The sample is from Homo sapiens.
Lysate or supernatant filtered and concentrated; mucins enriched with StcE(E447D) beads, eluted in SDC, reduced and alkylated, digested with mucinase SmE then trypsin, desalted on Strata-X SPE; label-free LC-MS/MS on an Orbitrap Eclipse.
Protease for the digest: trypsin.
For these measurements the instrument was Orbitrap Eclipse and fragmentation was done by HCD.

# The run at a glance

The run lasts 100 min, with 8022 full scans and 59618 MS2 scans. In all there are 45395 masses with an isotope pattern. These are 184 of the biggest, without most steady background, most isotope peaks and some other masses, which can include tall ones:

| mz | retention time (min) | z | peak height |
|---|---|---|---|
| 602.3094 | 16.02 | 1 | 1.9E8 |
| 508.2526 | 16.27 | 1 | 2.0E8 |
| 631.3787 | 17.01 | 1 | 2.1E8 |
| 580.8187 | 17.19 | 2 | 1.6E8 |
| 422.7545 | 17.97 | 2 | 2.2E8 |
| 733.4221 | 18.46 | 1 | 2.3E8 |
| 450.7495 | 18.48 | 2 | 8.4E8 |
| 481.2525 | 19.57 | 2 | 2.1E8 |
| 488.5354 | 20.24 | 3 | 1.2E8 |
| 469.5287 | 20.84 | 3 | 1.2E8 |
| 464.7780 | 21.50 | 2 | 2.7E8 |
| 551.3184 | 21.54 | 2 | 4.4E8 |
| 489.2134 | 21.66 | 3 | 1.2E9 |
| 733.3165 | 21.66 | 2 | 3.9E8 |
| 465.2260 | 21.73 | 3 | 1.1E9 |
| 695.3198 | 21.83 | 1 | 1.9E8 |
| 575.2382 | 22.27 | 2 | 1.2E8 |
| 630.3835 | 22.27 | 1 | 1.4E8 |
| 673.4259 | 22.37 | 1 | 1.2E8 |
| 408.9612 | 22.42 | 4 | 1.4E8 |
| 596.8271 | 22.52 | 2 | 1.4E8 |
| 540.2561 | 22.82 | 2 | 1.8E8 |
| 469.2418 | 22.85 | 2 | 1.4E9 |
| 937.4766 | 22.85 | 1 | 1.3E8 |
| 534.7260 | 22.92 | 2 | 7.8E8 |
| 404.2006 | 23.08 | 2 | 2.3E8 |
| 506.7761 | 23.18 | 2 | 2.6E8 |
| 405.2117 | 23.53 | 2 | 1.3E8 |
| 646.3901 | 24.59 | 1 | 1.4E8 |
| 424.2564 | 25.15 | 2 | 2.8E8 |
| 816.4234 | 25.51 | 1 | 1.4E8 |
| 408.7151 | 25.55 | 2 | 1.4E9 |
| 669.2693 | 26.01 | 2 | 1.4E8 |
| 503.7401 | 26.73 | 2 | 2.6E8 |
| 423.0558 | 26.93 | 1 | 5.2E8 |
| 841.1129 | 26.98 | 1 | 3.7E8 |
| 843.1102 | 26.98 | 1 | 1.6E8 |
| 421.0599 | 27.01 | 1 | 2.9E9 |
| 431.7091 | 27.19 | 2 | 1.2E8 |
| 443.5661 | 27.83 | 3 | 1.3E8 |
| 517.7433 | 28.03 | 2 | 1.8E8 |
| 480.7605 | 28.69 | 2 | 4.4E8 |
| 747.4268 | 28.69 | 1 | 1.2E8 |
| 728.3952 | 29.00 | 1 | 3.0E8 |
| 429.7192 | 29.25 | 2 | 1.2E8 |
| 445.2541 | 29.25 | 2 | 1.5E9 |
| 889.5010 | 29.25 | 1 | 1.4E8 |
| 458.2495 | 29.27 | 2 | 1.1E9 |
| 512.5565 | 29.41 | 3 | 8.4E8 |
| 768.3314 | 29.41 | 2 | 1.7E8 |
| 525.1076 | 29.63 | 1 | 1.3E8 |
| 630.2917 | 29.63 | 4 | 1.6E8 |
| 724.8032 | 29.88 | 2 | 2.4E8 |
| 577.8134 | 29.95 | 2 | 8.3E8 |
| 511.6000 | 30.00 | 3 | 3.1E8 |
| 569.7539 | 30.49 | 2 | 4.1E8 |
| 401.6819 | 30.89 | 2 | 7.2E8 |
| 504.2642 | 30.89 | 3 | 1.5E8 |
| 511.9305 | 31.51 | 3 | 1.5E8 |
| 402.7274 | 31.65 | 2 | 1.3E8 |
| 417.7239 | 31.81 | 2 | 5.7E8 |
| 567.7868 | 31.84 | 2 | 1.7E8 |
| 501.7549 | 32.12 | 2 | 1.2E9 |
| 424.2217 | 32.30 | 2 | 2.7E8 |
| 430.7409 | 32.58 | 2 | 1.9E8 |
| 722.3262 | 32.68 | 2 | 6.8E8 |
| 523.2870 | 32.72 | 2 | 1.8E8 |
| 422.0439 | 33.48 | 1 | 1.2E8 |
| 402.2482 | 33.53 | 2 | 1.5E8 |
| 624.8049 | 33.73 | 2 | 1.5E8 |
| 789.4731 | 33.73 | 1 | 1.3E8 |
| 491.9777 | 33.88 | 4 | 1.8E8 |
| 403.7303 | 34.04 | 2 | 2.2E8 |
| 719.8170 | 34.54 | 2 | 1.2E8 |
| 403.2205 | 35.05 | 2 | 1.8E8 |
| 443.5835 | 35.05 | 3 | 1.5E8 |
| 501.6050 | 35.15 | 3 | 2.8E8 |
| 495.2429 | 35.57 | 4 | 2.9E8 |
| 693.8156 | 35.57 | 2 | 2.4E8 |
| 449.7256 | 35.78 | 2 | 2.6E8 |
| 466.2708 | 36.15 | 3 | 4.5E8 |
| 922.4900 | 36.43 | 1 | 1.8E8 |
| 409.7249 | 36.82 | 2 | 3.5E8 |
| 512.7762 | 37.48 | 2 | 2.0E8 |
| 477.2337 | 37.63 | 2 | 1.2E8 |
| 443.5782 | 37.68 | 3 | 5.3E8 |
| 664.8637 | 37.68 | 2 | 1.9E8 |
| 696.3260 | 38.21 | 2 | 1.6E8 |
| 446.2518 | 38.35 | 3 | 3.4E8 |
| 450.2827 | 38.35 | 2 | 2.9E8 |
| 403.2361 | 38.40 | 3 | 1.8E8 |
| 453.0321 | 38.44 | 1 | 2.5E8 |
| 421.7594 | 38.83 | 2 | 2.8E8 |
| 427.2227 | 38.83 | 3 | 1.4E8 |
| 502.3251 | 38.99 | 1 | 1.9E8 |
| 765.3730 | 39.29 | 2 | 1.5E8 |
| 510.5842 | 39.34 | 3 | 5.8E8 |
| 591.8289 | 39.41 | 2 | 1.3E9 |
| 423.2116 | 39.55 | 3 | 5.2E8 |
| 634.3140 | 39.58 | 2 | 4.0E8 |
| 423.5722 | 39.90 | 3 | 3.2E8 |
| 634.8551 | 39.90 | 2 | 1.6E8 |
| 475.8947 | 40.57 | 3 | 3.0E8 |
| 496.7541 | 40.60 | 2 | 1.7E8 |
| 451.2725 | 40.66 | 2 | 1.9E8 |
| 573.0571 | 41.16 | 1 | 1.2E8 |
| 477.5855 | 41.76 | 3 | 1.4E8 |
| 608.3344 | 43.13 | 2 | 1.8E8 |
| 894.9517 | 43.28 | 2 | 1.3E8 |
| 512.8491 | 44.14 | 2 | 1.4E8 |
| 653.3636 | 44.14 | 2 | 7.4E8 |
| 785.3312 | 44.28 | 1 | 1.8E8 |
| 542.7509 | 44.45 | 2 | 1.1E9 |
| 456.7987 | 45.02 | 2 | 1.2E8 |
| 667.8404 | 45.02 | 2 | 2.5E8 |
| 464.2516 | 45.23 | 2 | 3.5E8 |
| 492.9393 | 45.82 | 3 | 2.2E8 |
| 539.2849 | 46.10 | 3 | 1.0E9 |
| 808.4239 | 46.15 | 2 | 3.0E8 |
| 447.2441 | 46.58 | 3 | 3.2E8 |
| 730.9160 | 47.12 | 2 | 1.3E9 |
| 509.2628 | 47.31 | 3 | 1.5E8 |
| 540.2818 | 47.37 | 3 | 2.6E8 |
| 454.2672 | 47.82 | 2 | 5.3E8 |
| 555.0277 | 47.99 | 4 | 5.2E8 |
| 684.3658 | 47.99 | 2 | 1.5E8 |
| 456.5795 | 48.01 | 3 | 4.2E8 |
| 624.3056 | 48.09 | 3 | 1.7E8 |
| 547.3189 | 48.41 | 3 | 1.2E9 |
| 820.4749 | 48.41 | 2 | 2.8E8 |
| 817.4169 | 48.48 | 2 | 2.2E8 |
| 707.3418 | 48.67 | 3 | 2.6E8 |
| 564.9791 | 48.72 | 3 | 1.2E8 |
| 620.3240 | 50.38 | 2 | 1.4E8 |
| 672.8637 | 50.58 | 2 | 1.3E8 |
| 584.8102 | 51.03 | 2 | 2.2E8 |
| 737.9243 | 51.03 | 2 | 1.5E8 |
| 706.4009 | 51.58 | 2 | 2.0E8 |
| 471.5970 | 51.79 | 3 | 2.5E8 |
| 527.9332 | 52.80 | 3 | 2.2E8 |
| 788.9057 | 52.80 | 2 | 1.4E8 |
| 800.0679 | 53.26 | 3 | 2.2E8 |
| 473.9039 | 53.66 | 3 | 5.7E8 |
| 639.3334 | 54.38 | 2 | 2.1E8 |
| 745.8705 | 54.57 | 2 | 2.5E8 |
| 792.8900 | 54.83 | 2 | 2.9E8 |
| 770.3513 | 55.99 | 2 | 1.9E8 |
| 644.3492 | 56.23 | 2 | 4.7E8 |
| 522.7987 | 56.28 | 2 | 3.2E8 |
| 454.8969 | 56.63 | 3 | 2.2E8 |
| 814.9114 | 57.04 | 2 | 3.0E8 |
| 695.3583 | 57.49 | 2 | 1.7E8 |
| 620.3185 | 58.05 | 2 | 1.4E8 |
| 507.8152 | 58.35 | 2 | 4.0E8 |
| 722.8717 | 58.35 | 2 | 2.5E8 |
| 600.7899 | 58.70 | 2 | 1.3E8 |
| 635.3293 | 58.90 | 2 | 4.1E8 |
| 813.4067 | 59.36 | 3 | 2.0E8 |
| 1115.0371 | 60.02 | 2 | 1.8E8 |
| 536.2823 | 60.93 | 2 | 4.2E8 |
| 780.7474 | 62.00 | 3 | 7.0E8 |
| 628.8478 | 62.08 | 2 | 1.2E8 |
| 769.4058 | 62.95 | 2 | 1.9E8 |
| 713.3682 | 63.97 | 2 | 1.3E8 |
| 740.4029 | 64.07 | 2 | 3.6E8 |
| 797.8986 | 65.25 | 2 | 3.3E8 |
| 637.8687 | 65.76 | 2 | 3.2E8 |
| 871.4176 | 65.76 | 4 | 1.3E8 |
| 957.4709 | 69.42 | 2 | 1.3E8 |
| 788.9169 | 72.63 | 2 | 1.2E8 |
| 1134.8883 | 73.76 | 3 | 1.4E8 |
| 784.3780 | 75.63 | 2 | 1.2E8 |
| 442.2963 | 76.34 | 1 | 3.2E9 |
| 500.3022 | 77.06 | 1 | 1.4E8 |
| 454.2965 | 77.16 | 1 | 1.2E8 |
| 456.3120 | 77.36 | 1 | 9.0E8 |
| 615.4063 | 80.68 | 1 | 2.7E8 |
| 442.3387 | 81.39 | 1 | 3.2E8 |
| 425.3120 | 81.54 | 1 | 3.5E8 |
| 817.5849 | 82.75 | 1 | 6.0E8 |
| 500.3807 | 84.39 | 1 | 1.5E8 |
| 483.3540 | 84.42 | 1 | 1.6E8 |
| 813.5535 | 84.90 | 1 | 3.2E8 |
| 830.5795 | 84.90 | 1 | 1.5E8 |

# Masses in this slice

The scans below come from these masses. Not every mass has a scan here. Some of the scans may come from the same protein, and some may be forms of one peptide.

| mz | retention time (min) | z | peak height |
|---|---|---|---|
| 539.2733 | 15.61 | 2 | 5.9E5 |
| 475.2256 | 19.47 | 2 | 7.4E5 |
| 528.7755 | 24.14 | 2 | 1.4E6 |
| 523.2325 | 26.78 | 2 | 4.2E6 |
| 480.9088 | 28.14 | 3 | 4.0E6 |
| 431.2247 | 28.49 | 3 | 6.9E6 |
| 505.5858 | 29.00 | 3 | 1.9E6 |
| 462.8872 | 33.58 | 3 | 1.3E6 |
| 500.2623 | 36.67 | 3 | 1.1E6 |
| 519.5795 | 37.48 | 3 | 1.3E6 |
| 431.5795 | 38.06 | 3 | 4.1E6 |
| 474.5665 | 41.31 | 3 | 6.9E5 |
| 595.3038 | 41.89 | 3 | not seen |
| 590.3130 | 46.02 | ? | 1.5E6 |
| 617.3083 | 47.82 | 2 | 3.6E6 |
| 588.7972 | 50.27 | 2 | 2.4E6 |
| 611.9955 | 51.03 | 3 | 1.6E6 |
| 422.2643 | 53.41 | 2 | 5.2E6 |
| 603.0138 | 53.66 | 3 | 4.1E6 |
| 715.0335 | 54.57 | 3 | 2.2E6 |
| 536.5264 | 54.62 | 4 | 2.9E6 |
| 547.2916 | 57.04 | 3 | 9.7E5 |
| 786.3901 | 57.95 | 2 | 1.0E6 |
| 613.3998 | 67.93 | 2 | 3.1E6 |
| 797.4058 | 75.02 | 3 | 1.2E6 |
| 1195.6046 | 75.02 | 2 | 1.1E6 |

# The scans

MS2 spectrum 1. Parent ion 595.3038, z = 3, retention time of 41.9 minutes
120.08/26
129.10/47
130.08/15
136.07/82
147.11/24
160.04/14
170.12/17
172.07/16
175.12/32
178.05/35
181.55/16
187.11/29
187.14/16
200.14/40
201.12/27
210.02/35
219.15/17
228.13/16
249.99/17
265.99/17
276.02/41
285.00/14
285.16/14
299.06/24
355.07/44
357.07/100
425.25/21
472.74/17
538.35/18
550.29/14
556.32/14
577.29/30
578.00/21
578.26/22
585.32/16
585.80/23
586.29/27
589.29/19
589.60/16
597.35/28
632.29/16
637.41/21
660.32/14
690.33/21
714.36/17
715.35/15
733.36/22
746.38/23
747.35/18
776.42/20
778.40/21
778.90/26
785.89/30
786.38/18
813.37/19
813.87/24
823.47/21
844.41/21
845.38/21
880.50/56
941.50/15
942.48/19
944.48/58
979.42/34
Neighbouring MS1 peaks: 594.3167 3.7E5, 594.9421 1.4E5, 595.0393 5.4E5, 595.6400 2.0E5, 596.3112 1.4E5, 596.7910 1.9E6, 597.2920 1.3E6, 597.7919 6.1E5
Fragment assignments: y1-H2O 129.10; y1-NH3 130.08; y1 147.11; a2 200.14; b2 228.13; y8++ 472.74; y13++ 714.36; y14++ 778.90; y8 944.48
Sequence: NLENGALQPSDLDRNK (confidence 0.50)

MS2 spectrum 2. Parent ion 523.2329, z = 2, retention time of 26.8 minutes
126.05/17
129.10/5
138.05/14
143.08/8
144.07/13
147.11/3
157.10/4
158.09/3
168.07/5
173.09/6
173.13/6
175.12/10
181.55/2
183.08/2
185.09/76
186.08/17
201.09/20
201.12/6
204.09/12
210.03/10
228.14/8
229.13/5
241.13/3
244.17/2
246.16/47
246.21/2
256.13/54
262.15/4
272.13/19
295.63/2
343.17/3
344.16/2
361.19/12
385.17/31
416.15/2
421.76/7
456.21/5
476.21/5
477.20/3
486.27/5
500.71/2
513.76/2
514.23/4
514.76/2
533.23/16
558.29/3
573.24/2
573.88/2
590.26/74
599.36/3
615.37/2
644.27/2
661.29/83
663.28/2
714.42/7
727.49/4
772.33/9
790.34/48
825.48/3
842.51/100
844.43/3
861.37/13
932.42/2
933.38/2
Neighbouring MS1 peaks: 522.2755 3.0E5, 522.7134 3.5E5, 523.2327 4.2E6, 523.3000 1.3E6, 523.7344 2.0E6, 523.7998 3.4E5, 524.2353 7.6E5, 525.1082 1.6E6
Fragment assignments: int(AA) 143.08; a2 157.10; y1-NH3 158.09; int(AE-CO) 173.09; y1 175.12; int(AE-H2O) 183.08; b2 185.09; int(AE) 201.09; a3 228.14; y2 246.16; b3 256.13; int(AAE) 272.13; y6++ 295.63; y3-NH3 344.16; y3 361.19; b4 385.17; b5 456.21; y4 476.21; precursor-H2O++ 514.23; y5 533.23; y6 590.26; y7-NH3 644.27; y7 661.29; y8-H2O 772.33; y8 790.34; y9 861.37; y10 932.42
Sequence: [+42.0106]-AAAEAGGDDAR (confidence 0.99)

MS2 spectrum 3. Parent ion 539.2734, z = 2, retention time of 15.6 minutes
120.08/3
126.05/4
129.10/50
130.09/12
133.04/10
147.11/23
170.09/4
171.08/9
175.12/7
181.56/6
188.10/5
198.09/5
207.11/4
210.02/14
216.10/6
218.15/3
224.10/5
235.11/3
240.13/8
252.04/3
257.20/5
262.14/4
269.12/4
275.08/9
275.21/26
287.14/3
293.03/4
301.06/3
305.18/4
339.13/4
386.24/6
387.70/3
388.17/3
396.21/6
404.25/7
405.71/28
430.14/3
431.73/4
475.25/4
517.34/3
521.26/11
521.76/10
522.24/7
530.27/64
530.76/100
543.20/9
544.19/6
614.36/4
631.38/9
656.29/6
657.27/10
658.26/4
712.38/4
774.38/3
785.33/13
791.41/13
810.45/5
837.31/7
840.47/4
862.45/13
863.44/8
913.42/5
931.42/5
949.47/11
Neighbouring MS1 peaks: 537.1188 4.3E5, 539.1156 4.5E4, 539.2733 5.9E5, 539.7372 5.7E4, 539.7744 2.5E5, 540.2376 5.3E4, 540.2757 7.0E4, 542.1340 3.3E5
Fragment assignments: y1-H2O 129.10; y1-NH3 130.09; immonium C(cam) 133.04; y1 147.11; a2 188.10; b2-H2O 198.09; b2 216.10; y2-H2O 257.20; b3-H2O 269.12; int(C[+57.0215]N) 275.08; y2 275.21; b3 287.14; y3-H2O 386.24; y6-NH3++ 387.70; y6++ 396.21; y3 404.25; b4-NH3 430.14; y7++ 431.73; y8++ 475.25; y4 517.34; precursor-H2O++ 530.27; precursor-NH3++ 530.76; b5-H2O 543.20; b5-NH3 544.19; y5-NH3 614.36; y5 631.38; b6-H2O 656.29; b6-NH3 657.27; y6-NH3 774.38; b7-H2O 785.33; y6 791.41; y7 862.45; b8-H2O 913.42; b8 931.42; y8 949.47
Sequence: QSAC[+57.0215]NLEKK (confidence 0.99)

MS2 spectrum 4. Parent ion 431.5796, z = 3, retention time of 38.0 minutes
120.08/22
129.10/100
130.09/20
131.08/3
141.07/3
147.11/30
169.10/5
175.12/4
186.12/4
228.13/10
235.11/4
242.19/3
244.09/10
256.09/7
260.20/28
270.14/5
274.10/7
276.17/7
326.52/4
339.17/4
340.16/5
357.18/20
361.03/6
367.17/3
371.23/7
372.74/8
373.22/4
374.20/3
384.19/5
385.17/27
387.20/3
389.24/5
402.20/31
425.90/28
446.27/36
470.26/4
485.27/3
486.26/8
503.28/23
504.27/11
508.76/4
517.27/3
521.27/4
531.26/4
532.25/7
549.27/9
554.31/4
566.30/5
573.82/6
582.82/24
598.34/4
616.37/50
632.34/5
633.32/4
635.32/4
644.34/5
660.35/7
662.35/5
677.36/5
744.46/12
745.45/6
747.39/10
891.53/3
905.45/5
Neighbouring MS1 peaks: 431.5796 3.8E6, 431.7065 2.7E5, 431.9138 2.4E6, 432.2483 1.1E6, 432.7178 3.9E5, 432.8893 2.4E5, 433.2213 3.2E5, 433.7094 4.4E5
Fragment assignments: y1-H2O 129.10; y1-NH3 130.09; y1 147.11; y2-H2O 242.19; y2 260.20; b3-NH3 270.14; int(LNE) 357.18; y3-H2O 371.23; y3 389.24; precursor-NH3+++ 425.90; int(LNEI) 470.26; y4-H2O 485.27; y4-NH3 486.26; y4 503.28; b9-NH3++ 508.76; b9++ 517.27; b10++ 573.82; y5 616.37; b6 677.36
Sequence: TKGVQYLNEIK (confidence 0.98)

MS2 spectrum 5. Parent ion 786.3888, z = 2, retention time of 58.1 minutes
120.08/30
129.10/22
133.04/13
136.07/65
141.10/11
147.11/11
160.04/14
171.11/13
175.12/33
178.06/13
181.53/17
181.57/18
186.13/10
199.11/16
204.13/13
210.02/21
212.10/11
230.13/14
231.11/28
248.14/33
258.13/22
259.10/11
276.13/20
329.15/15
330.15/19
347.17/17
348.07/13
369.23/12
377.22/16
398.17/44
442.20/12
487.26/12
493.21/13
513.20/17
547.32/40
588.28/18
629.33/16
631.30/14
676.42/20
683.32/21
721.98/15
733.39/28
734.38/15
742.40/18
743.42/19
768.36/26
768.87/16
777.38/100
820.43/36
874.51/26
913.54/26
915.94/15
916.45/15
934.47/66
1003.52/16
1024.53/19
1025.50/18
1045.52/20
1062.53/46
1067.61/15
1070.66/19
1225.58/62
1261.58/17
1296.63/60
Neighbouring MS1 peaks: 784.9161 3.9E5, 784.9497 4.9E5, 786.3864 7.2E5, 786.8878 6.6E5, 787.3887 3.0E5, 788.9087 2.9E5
Fragment assignments: immonium F 120.08; immonium Y 136.07; y1 175.12; a2 248.14; b2-NH3 259.10; b2 276.13; b3-NH3 330.15; b3 347.17; y3 377.22; b4-NH3 493.21; y5 547.32; y6 733.39; precursor-H2O++ 777.38; y7 820.43; y8-H2O 916.45; y8 934.47; y9 1062.53; y10 1225.58; y11 1296.63
Sequence: QFAYQNSWGLTTR (confidence 0.99)

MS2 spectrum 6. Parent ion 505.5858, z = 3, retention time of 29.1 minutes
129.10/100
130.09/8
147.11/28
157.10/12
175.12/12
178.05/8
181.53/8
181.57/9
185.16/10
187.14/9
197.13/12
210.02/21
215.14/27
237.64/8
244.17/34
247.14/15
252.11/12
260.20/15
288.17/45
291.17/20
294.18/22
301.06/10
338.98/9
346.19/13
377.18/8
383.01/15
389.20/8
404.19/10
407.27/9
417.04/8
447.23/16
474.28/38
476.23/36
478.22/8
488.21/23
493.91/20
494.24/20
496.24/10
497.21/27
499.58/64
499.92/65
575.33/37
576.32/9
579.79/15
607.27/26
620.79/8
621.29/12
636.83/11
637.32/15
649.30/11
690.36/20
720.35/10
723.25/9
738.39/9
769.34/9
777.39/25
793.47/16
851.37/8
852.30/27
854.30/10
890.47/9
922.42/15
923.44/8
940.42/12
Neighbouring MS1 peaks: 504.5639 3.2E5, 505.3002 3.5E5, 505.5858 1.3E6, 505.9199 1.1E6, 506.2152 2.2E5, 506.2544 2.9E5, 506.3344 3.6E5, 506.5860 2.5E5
Fragment assignments: y1-H2O 129.10; y1-NH3 130.09; y1 147.11; a2 215.14; y4++ 237.64; y5++ 288.17; y7++ 389.20; b7-H2O++ 404.19; y4 474.28; b4-H2O 476.23; b4 494.24; precursor-H2O+++ 499.58; precursor-H2O+++ 13C 499.92; y5 575.33; y10++ 579.79; b5-H2O 607.27; y6 690.36; b6-H2O 720.35; y7 777.39; y8 890.47; b8-H2O 922.42; b8 940.42
Sequence: ELNHMLSDTGNRK (confidence 0.99)

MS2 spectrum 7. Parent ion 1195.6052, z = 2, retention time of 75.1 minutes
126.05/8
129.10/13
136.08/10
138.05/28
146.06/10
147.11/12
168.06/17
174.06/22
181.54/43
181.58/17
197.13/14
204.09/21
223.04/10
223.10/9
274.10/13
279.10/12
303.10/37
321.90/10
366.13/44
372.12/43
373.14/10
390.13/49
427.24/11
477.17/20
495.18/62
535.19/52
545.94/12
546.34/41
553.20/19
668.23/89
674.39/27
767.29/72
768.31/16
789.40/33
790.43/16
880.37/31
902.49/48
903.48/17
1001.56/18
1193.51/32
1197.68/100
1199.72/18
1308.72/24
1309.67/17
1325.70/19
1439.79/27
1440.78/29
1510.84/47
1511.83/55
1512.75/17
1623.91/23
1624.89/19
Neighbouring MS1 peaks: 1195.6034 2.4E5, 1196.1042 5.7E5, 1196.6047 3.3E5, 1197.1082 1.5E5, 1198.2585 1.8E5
Fragment assignments: y1-H2O 129.10; immonium Y 136.08; a1 146.06; y1 147.11; b1 174.06; b2 303.10; b3-H2O 372.12; b3 390.13; int(ESYD) 495.18; b4-H2O 535.19; b4 553.20; b5 668.23; y7 674.39; b6 767.29; y8 789.40; b7 880.37; y9 902.49; y10 1001.56; b10 1193.51; y12 1197.68; y13-NH3 1308.72; y14 1439.79; y14 13C 1440.78; y15 1510.84; y15 13C 1511.83; y16 1623.91
Sequence: [+42.0106]-MESYDVIANQPVVIDNGSGVIK (confidence 0.99)

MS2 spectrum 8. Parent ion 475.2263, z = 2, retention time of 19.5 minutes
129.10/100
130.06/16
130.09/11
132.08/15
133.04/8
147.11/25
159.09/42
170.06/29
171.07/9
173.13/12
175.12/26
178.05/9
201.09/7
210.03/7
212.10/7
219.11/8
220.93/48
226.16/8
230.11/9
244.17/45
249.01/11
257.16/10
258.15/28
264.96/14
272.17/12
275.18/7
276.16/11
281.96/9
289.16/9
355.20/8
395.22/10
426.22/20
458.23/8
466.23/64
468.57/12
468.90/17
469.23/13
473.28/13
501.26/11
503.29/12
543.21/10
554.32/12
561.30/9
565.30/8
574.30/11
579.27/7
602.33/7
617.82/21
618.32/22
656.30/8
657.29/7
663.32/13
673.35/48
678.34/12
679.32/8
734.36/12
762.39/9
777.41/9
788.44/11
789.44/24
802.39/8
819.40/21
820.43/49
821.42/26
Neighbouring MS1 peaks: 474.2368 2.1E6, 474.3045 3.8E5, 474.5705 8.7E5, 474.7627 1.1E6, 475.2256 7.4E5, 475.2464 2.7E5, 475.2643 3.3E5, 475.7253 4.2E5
Compared with scan 3, the neutral mass is about 128.09 Da lighter. Shared peaks include that scan's y1. Shifted by that mass: that scan's y3 to 276.16 (y2 here), y5 to 503.29 (y4 here), y6 to 663.32 (y5 here), y7 to 734.36 (y6 here).
Fragment assignments: y1-H2O 129.10; y1-NH3 130.09; immonium C(cam) 133.04; y1 147.11; y2-H2O 258.15; y2 276.16; y4 503.29; y5 663.32; y6 734.36
Sequence: QSAC[+57.0215]NLEK (confidence 0.90)

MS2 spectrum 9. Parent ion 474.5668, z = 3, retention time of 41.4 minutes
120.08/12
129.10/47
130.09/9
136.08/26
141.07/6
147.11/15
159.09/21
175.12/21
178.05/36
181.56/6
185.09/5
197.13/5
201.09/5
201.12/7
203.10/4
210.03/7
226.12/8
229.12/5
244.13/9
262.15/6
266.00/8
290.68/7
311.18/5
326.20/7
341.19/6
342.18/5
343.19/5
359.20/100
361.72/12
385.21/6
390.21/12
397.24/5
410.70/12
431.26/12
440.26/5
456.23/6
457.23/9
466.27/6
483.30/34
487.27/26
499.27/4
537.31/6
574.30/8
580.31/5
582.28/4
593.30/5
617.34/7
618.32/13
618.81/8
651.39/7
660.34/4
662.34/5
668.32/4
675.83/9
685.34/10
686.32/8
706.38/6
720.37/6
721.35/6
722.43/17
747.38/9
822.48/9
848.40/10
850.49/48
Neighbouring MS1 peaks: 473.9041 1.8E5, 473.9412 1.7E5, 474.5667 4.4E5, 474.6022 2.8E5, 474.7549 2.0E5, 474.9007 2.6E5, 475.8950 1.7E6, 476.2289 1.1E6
Fragment assignments: y1-H2O 129.10; y1-NH3 130.09; immonium Y 136.08; y1 147.11; immonium W 159.09; y4++ 244.13; y3 390.21; y4 487.27; int(LRDN) 499.27; y5 574.30; y10++ 618.32; y11++ 675.83; b6 685.34; b7 848.40
Sequence: ADLRDNYSPGWK (confidence 0.99)

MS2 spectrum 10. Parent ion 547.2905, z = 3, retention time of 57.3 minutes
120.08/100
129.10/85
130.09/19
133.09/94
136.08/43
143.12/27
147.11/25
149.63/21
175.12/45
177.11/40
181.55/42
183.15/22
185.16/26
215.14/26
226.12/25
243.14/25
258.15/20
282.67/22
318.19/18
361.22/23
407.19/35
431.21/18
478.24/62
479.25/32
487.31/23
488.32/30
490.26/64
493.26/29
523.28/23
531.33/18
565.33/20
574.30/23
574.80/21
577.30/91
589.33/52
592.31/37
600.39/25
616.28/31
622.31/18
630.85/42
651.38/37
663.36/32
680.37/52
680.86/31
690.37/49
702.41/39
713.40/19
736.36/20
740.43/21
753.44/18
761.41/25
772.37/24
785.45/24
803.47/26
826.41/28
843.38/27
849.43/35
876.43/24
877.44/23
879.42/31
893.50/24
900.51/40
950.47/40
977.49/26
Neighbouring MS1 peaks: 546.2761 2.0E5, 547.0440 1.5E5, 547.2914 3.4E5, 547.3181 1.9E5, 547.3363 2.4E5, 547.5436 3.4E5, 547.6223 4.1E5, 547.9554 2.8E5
Fragment assignments: y1-H2O 129.10; y1-NH3 130.09; a2 143.12; y1 147.11; y2-H2O 258.15; y3 407.19; b9-H2O++ 431.21; y4 478.24; b5 493.26; b11-H2O++ 523.28; y11++ 574.30; y5 577.30; b6 592.31; b7 663.36; y6 690.37; y7 761.41; b9 879.42; b10 950.47; y9 977.49
Sequence: GLGHQVATDALVAMEK (confidence 0.99)

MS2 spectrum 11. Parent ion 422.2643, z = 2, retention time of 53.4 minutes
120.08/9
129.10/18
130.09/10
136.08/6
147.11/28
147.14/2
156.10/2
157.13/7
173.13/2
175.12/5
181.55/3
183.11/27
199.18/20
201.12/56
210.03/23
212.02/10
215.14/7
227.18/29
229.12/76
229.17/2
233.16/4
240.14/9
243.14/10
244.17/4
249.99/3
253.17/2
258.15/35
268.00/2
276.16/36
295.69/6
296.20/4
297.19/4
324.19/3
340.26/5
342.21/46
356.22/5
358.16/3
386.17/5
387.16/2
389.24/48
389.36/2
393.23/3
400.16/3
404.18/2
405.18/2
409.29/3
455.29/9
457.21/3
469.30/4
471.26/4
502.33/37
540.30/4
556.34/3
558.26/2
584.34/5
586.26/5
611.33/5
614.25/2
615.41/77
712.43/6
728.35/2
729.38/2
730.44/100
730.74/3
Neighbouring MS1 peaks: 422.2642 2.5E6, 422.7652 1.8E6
Fragment assignments: y1-H2O 129.10; y1-NH3 130.09; y1 147.11; int(LL-CO) 199.18; a2 201.12; int(LE-CO) 215.14; int(LL) 227.18; b2 229.12; int(LE) 243.14; y2-H2O 258.15; y2 276.16; b3-H2O 324.19; int(LLL) 340.26; b3 342.21; int(LLE) 356.22; y3 389.24; b4 455.29; int(LLLE) 469.30; y4 502.33; y5 615.41; y6-H2O 712.43; y6 730.44
Sequence: LDLLLEK (confidence 0.95)

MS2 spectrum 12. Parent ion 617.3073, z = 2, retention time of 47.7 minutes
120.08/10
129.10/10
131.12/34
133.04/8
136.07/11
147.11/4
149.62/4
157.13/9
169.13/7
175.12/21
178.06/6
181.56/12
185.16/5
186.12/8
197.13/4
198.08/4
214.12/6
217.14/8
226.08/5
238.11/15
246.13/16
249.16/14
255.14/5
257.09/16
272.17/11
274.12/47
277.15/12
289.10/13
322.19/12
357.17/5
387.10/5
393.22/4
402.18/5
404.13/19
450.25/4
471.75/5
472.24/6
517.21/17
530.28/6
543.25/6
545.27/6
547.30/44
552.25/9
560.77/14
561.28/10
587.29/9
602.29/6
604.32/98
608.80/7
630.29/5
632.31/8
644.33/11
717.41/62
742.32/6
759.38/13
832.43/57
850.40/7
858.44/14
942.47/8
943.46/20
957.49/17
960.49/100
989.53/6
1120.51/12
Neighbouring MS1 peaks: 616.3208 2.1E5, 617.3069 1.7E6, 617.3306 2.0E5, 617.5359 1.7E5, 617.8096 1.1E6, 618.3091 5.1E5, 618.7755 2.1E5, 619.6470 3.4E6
Fragment assignments: immonium F 120.08; immonium C(cam) 133.04; y1 175.12; a2 246.13; b2 274.12; int(C[+57.0215]Q) 289.10; y2 322.19; y3 393.22; b3 402.18; y4 450.25; y9-H2O++ 471.75; y9-NH3++ 472.24; b4 517.21; y5-NH3 530.28; y5 547.30; y10-NH3++ 552.25; y10++ 560.77; y6-NH3 587.29; y6 604.32; precursor-NH3++ 608.80; b5 630.29; y7 717.41; y8 832.43; y9-H2O 942.47; y9-NH3 943.46; y9 960.49; y10 1120.51
Sequence: LC[+57.0215]QDLGPGAFR (confidence 0.99)

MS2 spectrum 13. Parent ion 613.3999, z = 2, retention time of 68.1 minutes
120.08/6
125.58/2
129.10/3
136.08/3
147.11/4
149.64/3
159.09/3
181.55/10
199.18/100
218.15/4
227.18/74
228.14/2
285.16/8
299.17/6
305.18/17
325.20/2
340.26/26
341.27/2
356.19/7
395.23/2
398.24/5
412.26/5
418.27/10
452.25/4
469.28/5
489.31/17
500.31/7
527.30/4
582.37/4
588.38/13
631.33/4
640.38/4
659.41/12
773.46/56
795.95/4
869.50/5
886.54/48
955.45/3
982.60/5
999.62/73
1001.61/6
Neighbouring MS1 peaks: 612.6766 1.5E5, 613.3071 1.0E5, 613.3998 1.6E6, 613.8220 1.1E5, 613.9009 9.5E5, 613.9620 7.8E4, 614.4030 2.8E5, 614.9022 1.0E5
Fragment assignments: y1-H2O 129.10; y1 147.11; a2 199.18; b2 227.18; y9++ 500.31; y9-NH3 982.60; y9 999.62
Sequence: LLSEVKKLAPK (confidence 0.55)

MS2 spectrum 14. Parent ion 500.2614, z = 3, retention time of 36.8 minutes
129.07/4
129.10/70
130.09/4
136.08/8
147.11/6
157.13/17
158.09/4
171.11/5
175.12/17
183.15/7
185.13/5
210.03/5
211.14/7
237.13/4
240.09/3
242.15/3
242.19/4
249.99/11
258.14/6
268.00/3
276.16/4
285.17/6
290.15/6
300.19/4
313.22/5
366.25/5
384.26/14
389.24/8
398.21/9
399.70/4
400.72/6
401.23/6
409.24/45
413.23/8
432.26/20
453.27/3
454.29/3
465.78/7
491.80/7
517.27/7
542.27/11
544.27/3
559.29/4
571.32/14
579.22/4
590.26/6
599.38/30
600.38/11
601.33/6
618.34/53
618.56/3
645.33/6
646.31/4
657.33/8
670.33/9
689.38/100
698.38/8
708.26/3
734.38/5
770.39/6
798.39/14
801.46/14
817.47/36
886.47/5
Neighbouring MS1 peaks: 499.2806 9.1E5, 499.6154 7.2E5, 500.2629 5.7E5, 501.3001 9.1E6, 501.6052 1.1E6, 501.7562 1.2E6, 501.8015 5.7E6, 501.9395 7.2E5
Fragment assignments: none made
Sequence: unknown

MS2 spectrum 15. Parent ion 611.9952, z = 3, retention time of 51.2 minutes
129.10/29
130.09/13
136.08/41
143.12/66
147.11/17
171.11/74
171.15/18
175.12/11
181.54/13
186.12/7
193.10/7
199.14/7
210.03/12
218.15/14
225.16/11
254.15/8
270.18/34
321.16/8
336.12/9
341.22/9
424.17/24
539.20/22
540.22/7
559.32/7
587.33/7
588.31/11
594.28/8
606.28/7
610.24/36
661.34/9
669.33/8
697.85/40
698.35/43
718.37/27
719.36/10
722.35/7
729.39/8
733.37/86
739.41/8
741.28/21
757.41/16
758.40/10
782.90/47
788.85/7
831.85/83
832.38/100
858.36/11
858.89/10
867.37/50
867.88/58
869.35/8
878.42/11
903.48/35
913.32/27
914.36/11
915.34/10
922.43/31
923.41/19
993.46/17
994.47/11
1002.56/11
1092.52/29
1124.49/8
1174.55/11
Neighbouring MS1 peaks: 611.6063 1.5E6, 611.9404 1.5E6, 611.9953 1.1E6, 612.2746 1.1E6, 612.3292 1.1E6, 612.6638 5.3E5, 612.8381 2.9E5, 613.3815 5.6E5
Fragment assignments: immonium Y 136.08; a2 143.12; b2 171.11; y1 175.12; b3 270.18; int(YGD) 336.12; int(AVVA) 341.22; y6 661.34; y13++ 669.33; y14++ 697.85; y14++ 13C 698.35; y7 718.37; y15++ 733.37; y16++ 782.90; y9 903.48; y10 1002.56
Sequence: VAVVAGYGDVGKGCAQALR (confidence 0.99)

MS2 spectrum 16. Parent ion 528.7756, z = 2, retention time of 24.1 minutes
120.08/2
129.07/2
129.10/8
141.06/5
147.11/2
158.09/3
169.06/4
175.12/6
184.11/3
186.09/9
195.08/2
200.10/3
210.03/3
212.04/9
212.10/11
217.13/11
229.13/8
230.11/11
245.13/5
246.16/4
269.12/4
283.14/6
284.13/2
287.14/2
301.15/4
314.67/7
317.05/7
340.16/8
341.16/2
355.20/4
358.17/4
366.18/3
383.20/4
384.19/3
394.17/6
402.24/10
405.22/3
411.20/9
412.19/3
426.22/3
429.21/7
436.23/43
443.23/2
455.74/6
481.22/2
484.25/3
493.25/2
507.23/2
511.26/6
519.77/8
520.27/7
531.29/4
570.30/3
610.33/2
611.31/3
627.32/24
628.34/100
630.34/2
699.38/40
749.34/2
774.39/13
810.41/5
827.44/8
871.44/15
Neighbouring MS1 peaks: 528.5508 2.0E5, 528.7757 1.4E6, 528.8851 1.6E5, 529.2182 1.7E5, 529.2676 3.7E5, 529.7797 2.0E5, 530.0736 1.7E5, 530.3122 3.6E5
Fragment assignments: b2 129.07; y1-NH3 158.09; y1 175.12; int(QA) 200.10; b3-H2O 212.10; y2-NH3 229.13; b3 230.11; y2 246.16; int(GTQ-H2O) 269.12; int(TQA-H2O) 283.14; int(GTQ) 287.14; int(TQA) 301.15; y6++ 314.67; b4-H2O 340.16; b4 358.17; y4 402.24; y8-H2O++ 405.22; b5-H2O 411.20; b5-NH3 412.19; b5 429.21; y9-H2O++ 455.74; y10-H2O++ 484.25; precursor-H2O++ 519.77; precursor-NH3++ 520.27; y5 531.29; y6-H2O 610.33; y6-NH3 611.31; y6 628.34; y7 699.38; y8-NH3 810.41; y8 827.44
Sequence: AGTQAPEGVAR (confidence 0.99)

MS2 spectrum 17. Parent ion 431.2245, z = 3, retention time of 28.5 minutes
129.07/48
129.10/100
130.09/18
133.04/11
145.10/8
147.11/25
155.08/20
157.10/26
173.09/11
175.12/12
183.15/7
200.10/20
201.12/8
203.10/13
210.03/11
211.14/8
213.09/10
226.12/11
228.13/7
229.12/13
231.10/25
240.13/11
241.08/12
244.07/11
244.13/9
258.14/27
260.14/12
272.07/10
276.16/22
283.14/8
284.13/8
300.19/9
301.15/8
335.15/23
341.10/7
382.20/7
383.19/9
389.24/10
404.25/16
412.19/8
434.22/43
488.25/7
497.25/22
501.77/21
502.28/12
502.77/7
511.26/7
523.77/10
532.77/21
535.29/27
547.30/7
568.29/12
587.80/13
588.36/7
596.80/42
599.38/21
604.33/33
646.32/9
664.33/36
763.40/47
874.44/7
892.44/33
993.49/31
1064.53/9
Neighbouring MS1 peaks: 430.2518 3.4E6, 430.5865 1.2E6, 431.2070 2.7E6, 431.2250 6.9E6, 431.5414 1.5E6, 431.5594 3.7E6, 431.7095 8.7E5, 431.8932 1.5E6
Fragment assignments: y1-H2O 129.10; y1-NH3 130.09; y1 147.11; b2 228.13; y2-H2O 258.14; y2 276.16; b4-H2O 382.20; b4-NH3 383.19; y9-H2O++ 488.25; y9++ 497.25; y10++ 532.77; y8-H2O 874.44; y8 892.44; y9 993.49; y10 1064.53
Sequence: QVATDALVAM[+15.9949]EK (confidence 0.45)

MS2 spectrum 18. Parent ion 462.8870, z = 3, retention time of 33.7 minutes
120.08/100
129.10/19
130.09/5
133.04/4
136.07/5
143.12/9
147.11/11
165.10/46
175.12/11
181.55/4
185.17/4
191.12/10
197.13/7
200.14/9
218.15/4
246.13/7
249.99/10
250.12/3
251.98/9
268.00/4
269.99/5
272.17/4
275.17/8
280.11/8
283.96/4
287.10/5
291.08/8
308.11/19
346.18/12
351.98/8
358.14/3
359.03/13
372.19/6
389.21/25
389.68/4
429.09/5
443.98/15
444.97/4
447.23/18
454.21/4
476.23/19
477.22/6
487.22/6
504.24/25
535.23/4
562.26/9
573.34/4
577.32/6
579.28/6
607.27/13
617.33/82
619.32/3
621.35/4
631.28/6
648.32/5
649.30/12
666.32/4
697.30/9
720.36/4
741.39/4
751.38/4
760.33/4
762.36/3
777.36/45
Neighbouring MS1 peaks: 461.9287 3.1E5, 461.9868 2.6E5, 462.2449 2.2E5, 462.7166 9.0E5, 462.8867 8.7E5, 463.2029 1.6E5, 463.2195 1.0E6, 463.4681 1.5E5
Against scan 6, the neutral mass is about 128.10 Da lighter. Moved by the same mass: that scan's y4 to 346.18 (y3 here), y5 to 447.23 (y4 here), y6 to 562.26 (y5 here), y7 to 649.30 (y6 here), y8 to 762.36 (y7 here).
Fragment assignments: y1 175.12; y3 346.18; y4 447.23; b4-H2O 476.23; y5 562.26; b5-H2O 607.27; y6-H2O 631.28; y6 649.30; b6-H2O 720.36; y7 762.36
Sequence: ELNHMLSDTGNR (confidence 0.90)
Likely co-fragmented peptide: FC[+57.0215]LDNGAK (2+, m/z 462.72): y1 147.11; y2 218.15; y3 275.17; b2 308.11; y5 504.24; y6 617.33; y7 777.36

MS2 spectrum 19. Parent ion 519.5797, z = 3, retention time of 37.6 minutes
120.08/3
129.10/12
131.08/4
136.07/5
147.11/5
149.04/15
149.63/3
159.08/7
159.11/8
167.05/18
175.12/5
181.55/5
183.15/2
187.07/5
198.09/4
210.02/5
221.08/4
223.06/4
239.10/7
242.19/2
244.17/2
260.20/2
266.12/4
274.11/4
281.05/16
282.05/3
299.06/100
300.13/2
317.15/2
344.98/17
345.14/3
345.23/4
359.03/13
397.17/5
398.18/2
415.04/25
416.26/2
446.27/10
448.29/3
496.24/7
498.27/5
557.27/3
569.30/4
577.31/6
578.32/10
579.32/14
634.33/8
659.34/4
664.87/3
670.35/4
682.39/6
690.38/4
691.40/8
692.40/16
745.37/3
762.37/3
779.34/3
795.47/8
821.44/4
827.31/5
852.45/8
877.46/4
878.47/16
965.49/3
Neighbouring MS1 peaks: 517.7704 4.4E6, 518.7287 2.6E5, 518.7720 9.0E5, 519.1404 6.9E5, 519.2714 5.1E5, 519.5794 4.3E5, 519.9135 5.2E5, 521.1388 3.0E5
Fragment assignments: y1 147.11; y2-H2O 242.19; y2 260.20; b3 266.12; b4 397.17; b8++ 398.18; b5 496.24; y5 577.31; y6 634.33; y7-NH3 745.37; y7 762.37
Sequence: AGHMVPSDQGDMALK (confidence 0.90)

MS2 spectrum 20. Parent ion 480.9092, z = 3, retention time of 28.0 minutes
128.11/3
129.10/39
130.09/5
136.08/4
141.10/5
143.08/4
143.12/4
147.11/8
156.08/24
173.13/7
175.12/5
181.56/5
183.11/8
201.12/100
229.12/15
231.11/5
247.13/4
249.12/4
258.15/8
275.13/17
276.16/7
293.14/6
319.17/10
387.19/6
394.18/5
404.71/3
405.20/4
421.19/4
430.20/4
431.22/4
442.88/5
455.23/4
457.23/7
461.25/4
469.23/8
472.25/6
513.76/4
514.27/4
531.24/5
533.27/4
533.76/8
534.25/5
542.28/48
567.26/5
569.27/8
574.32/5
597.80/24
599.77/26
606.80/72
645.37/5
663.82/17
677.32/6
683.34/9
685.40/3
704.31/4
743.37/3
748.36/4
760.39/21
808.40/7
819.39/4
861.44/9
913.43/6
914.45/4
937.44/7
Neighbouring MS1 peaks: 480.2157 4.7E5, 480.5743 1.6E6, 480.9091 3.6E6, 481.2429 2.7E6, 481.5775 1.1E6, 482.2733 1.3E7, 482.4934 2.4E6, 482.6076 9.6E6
Fragment assignments: y1-H2O 129.10; y1-NH3 130.09; y1 147.11; a2 201.12; b2 229.12; y2-H2O 258.15; y2 276.16; y3-H2O 387.19; y6-H2O++ 404.71; y3 405.20; y7++ 457.23; y8++ 513.76; y9-H2O++ 533.27; y9-NH3++ 533.76; y9++ 542.28; y10-H2O++ 597.80; y10++ 606.80; b7 743.37; y6-H2O 808.40; y7 913.43
Sequence: DLEGLSQRHEEK (confidence 0.99)

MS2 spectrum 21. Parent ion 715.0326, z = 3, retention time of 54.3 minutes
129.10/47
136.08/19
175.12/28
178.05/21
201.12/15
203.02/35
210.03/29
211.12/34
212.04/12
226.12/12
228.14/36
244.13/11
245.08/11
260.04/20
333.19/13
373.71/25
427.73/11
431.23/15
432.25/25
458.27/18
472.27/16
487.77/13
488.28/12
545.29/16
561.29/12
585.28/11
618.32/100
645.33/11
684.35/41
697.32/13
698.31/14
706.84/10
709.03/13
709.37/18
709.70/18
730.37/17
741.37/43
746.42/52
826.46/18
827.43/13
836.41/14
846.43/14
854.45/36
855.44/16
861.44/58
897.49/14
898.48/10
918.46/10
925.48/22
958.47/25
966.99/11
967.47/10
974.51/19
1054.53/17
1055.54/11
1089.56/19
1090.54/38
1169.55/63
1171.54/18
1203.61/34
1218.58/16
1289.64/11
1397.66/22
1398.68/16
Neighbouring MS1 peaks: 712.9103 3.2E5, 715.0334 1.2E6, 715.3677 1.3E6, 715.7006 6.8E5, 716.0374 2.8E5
Fragment assignments: y1 175.12; b2-NH3 211.12; int(DK) 244.13; int(ED) 245.08; y3 333.19; y7++ 373.71; b8++ 427.73; y8++ 431.23; y4 432.25; b4 472.27; y9++ 487.77; y10++ 545.29; y5 561.29; b11++ 585.28; y6 618.32; y12++ 645.33; b6 684.35; precursor-H2O+++ 709.03; y14++ 730.37; b7 741.37; y7 746.42; a8 826.46; y16++ 836.41; b8 854.45; y8 861.44; a9 897.49; b9 925.48; y18++ 958.47; y9 974.51; b10 1054.53; y10 1089.56; b11 1169.55; y11 1218.58; y12 1289.64; b13 1397.66
Sequence: ARPFPDGLAEDIDKGEVSAR (confidence 0.99)

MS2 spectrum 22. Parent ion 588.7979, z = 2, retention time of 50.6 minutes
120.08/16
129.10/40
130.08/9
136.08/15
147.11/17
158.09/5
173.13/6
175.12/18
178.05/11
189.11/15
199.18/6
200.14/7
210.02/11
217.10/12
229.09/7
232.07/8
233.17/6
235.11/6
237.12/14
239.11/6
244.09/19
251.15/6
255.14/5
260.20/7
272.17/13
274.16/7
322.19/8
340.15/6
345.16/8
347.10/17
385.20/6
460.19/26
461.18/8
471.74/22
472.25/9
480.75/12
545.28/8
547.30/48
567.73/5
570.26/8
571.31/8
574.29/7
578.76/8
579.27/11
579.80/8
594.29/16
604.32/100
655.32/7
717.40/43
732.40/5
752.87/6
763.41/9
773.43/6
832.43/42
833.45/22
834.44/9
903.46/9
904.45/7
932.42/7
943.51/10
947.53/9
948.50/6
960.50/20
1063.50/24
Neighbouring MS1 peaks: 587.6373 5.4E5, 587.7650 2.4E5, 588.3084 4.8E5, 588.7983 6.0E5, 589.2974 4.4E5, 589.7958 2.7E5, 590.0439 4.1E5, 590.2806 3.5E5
Against scan 12, the neutral mass is about 57.02 Da lighter. Recurring here: that scan's y1, y2, y5, y6, y7, y8 and y9. Shifted by that mass: scan 12's b2 to 217.10, b3 to 345.16, b4 to 460.19, y10 to 1063.50.
Fragment assignments: immonium F 120.08; y1-NH3 158.09; y1 175.12; a2 189.11; b2 217.10; int(CQ) 232.07; int(QD) 244.09; y5++ 274.16; y2 322.19; b3 345.16; int(CQD) 347.10; b4 460.19; y9-H2O++ 471.74; y9++ 480.75; y5 547.30; precursor-H2O++ 579.80; y6 604.32; y7 717.40; y8 832.43; y9 960.50; y10 1063.50
Sequence: LCQDLGPGAFR (confidence 0.99)

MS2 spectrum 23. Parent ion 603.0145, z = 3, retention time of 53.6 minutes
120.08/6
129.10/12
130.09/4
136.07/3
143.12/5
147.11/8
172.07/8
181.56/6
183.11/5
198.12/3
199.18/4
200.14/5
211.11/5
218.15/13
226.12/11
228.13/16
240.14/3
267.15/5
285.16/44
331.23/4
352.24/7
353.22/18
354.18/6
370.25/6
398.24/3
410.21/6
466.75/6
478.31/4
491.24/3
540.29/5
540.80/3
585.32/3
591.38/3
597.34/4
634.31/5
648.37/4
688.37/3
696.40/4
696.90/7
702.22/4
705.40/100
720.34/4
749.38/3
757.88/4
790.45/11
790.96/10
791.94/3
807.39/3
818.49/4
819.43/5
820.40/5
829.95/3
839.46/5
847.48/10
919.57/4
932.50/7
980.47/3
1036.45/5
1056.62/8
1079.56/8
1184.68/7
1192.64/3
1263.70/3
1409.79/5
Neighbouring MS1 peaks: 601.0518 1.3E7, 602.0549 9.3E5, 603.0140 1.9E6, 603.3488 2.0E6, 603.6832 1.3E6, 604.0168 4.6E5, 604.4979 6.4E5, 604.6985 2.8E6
Fragment assignments: immonium F 120.08; y1-H2O 129.10; y1-NH3 130.09; y1 147.11; int(NG) 172.07; int(PQ-CO) 198.12; a2 200.14; b2-NH3 211.11; y2 218.15; int(PQ) 226.12; b2 228.13; b3-H2O 267.15; b3 285.16; y3 331.23; b4 398.24; y4 478.31; int(PQQH) 491.24; y5 591.38; precursor-NH3+++ 597.34; y11-NH3++ 648.37; y12-H2O++ 696.40; y12-NH3++ 696.90; y12++ 705.40; int(PQQHTQ) 720.34; y14++ 790.45; y15++ 847.48; y8 919.57; y9 1056.62; y10 1184.68; y12 1409.79
Sequence: INGIPQQHTQVLFIAK (confidence 0.99)

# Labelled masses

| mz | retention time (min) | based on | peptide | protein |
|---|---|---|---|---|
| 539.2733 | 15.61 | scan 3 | QSAC[+57.0215]NLEKK | MYH9 |
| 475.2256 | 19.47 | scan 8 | QSAC[+57.0215]NLEK | MYH9 |
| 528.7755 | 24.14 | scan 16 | AGTQAPEGVAR | CDK5RAP3 |
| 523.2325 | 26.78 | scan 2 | [+42.0106]-AAAEAGGDDAR | PGP |
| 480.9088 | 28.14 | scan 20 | DLEGLSQRHEEK | MYH9 |
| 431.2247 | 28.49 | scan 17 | QVATDALVAM[+15.9949]EK (only a guess) | RTCB, if the peptide is right |
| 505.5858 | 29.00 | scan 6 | ELNHMLSDTGNRK | S100A16 |
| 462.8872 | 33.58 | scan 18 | ELNHMLSDTGNR | S100A16 |
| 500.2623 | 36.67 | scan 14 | unlabelled | - |
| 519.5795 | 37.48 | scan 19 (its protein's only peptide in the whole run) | AGHMVPSDQGDMALK | SCPEP1 (rests on one peptide) |
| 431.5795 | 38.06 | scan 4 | TKGVQYLNEIK | EEF2 |
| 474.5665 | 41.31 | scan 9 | ADLRDNYSPGWK | EPRS1 |
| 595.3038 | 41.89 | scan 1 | NLENGALQPSDLDRNK (uncertain) | STK24, if the peptide is right |
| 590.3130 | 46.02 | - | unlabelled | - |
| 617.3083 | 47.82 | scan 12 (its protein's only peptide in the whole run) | LC[+57.0215]QDLGPGAFR | SERPINF2 (rests on one peptide) |
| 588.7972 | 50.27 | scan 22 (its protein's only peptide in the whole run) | LCQDLGPGAFR | SERPINF2 (rests on one peptide) |
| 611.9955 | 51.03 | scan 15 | VAVVAGYGDVGKGCAQALR | AHCY |
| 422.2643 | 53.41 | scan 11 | LDLLLEK | CDK5RAP3 (or a close relative) |
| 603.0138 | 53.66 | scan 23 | INGIPQQHTQVLFIAK | CEACAM5 |
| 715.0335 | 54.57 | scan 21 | ARPFPDGLAEDIDKGEVSAR | EEF2 |
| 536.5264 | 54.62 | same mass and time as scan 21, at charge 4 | ARPFPDGLAEDIDKGEVSAR | EEF2 |
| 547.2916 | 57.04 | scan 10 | GLGHQVATDALVAMEK | RTCB |
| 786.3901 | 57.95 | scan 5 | QFAYQNSWGLTTR | EPRS1 |
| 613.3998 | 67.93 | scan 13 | LLSEVKKLAPK (uncertain) | ACTR1A (or a close relative), if the peptide is right |
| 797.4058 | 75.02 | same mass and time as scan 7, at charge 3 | [+42.0106]-MESYDVIANQPVVIDNGSGVIK | ACTR1A |
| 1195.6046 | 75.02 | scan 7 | [+42.0106]-MESYDVIANQPVVIDNGSGVIK | ACTR1A |

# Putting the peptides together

- Scans 3, 8 and 20: 3 peptides of Myosin-9 (MYH9, P35579). These scans cover residues 1393-1404 and 1434-1442 of its 1960 residues.
- Scans 4 and 21: 2 peptides of Elongation factor 2 (EEF2, P13639). These scans cover residues 606-625 and 666-676 of its 858 residues.
- Scans 5 and 9: 2 peptides of Bifunctional glutamate/proline--tRNA ligase (EPRS1, P07814). These scans cover residues 1266-1278 and 1343-1354 of its 1512 residues.
- Scans 6 and 18: 2 peptides of Protein S100-A16 (S100A16, Q96FQ6). These scans cover residues 45-57 of its 103 residues.
- Scans 11 and 16: 2 peptides of CDK5 regulatory subunit-associated protein 3 (CDK5RAP3, Q96JB5). These scans cover residues 326-336 and 472-478 of its 506 residues. 1 of the peptides could also come from a close relative.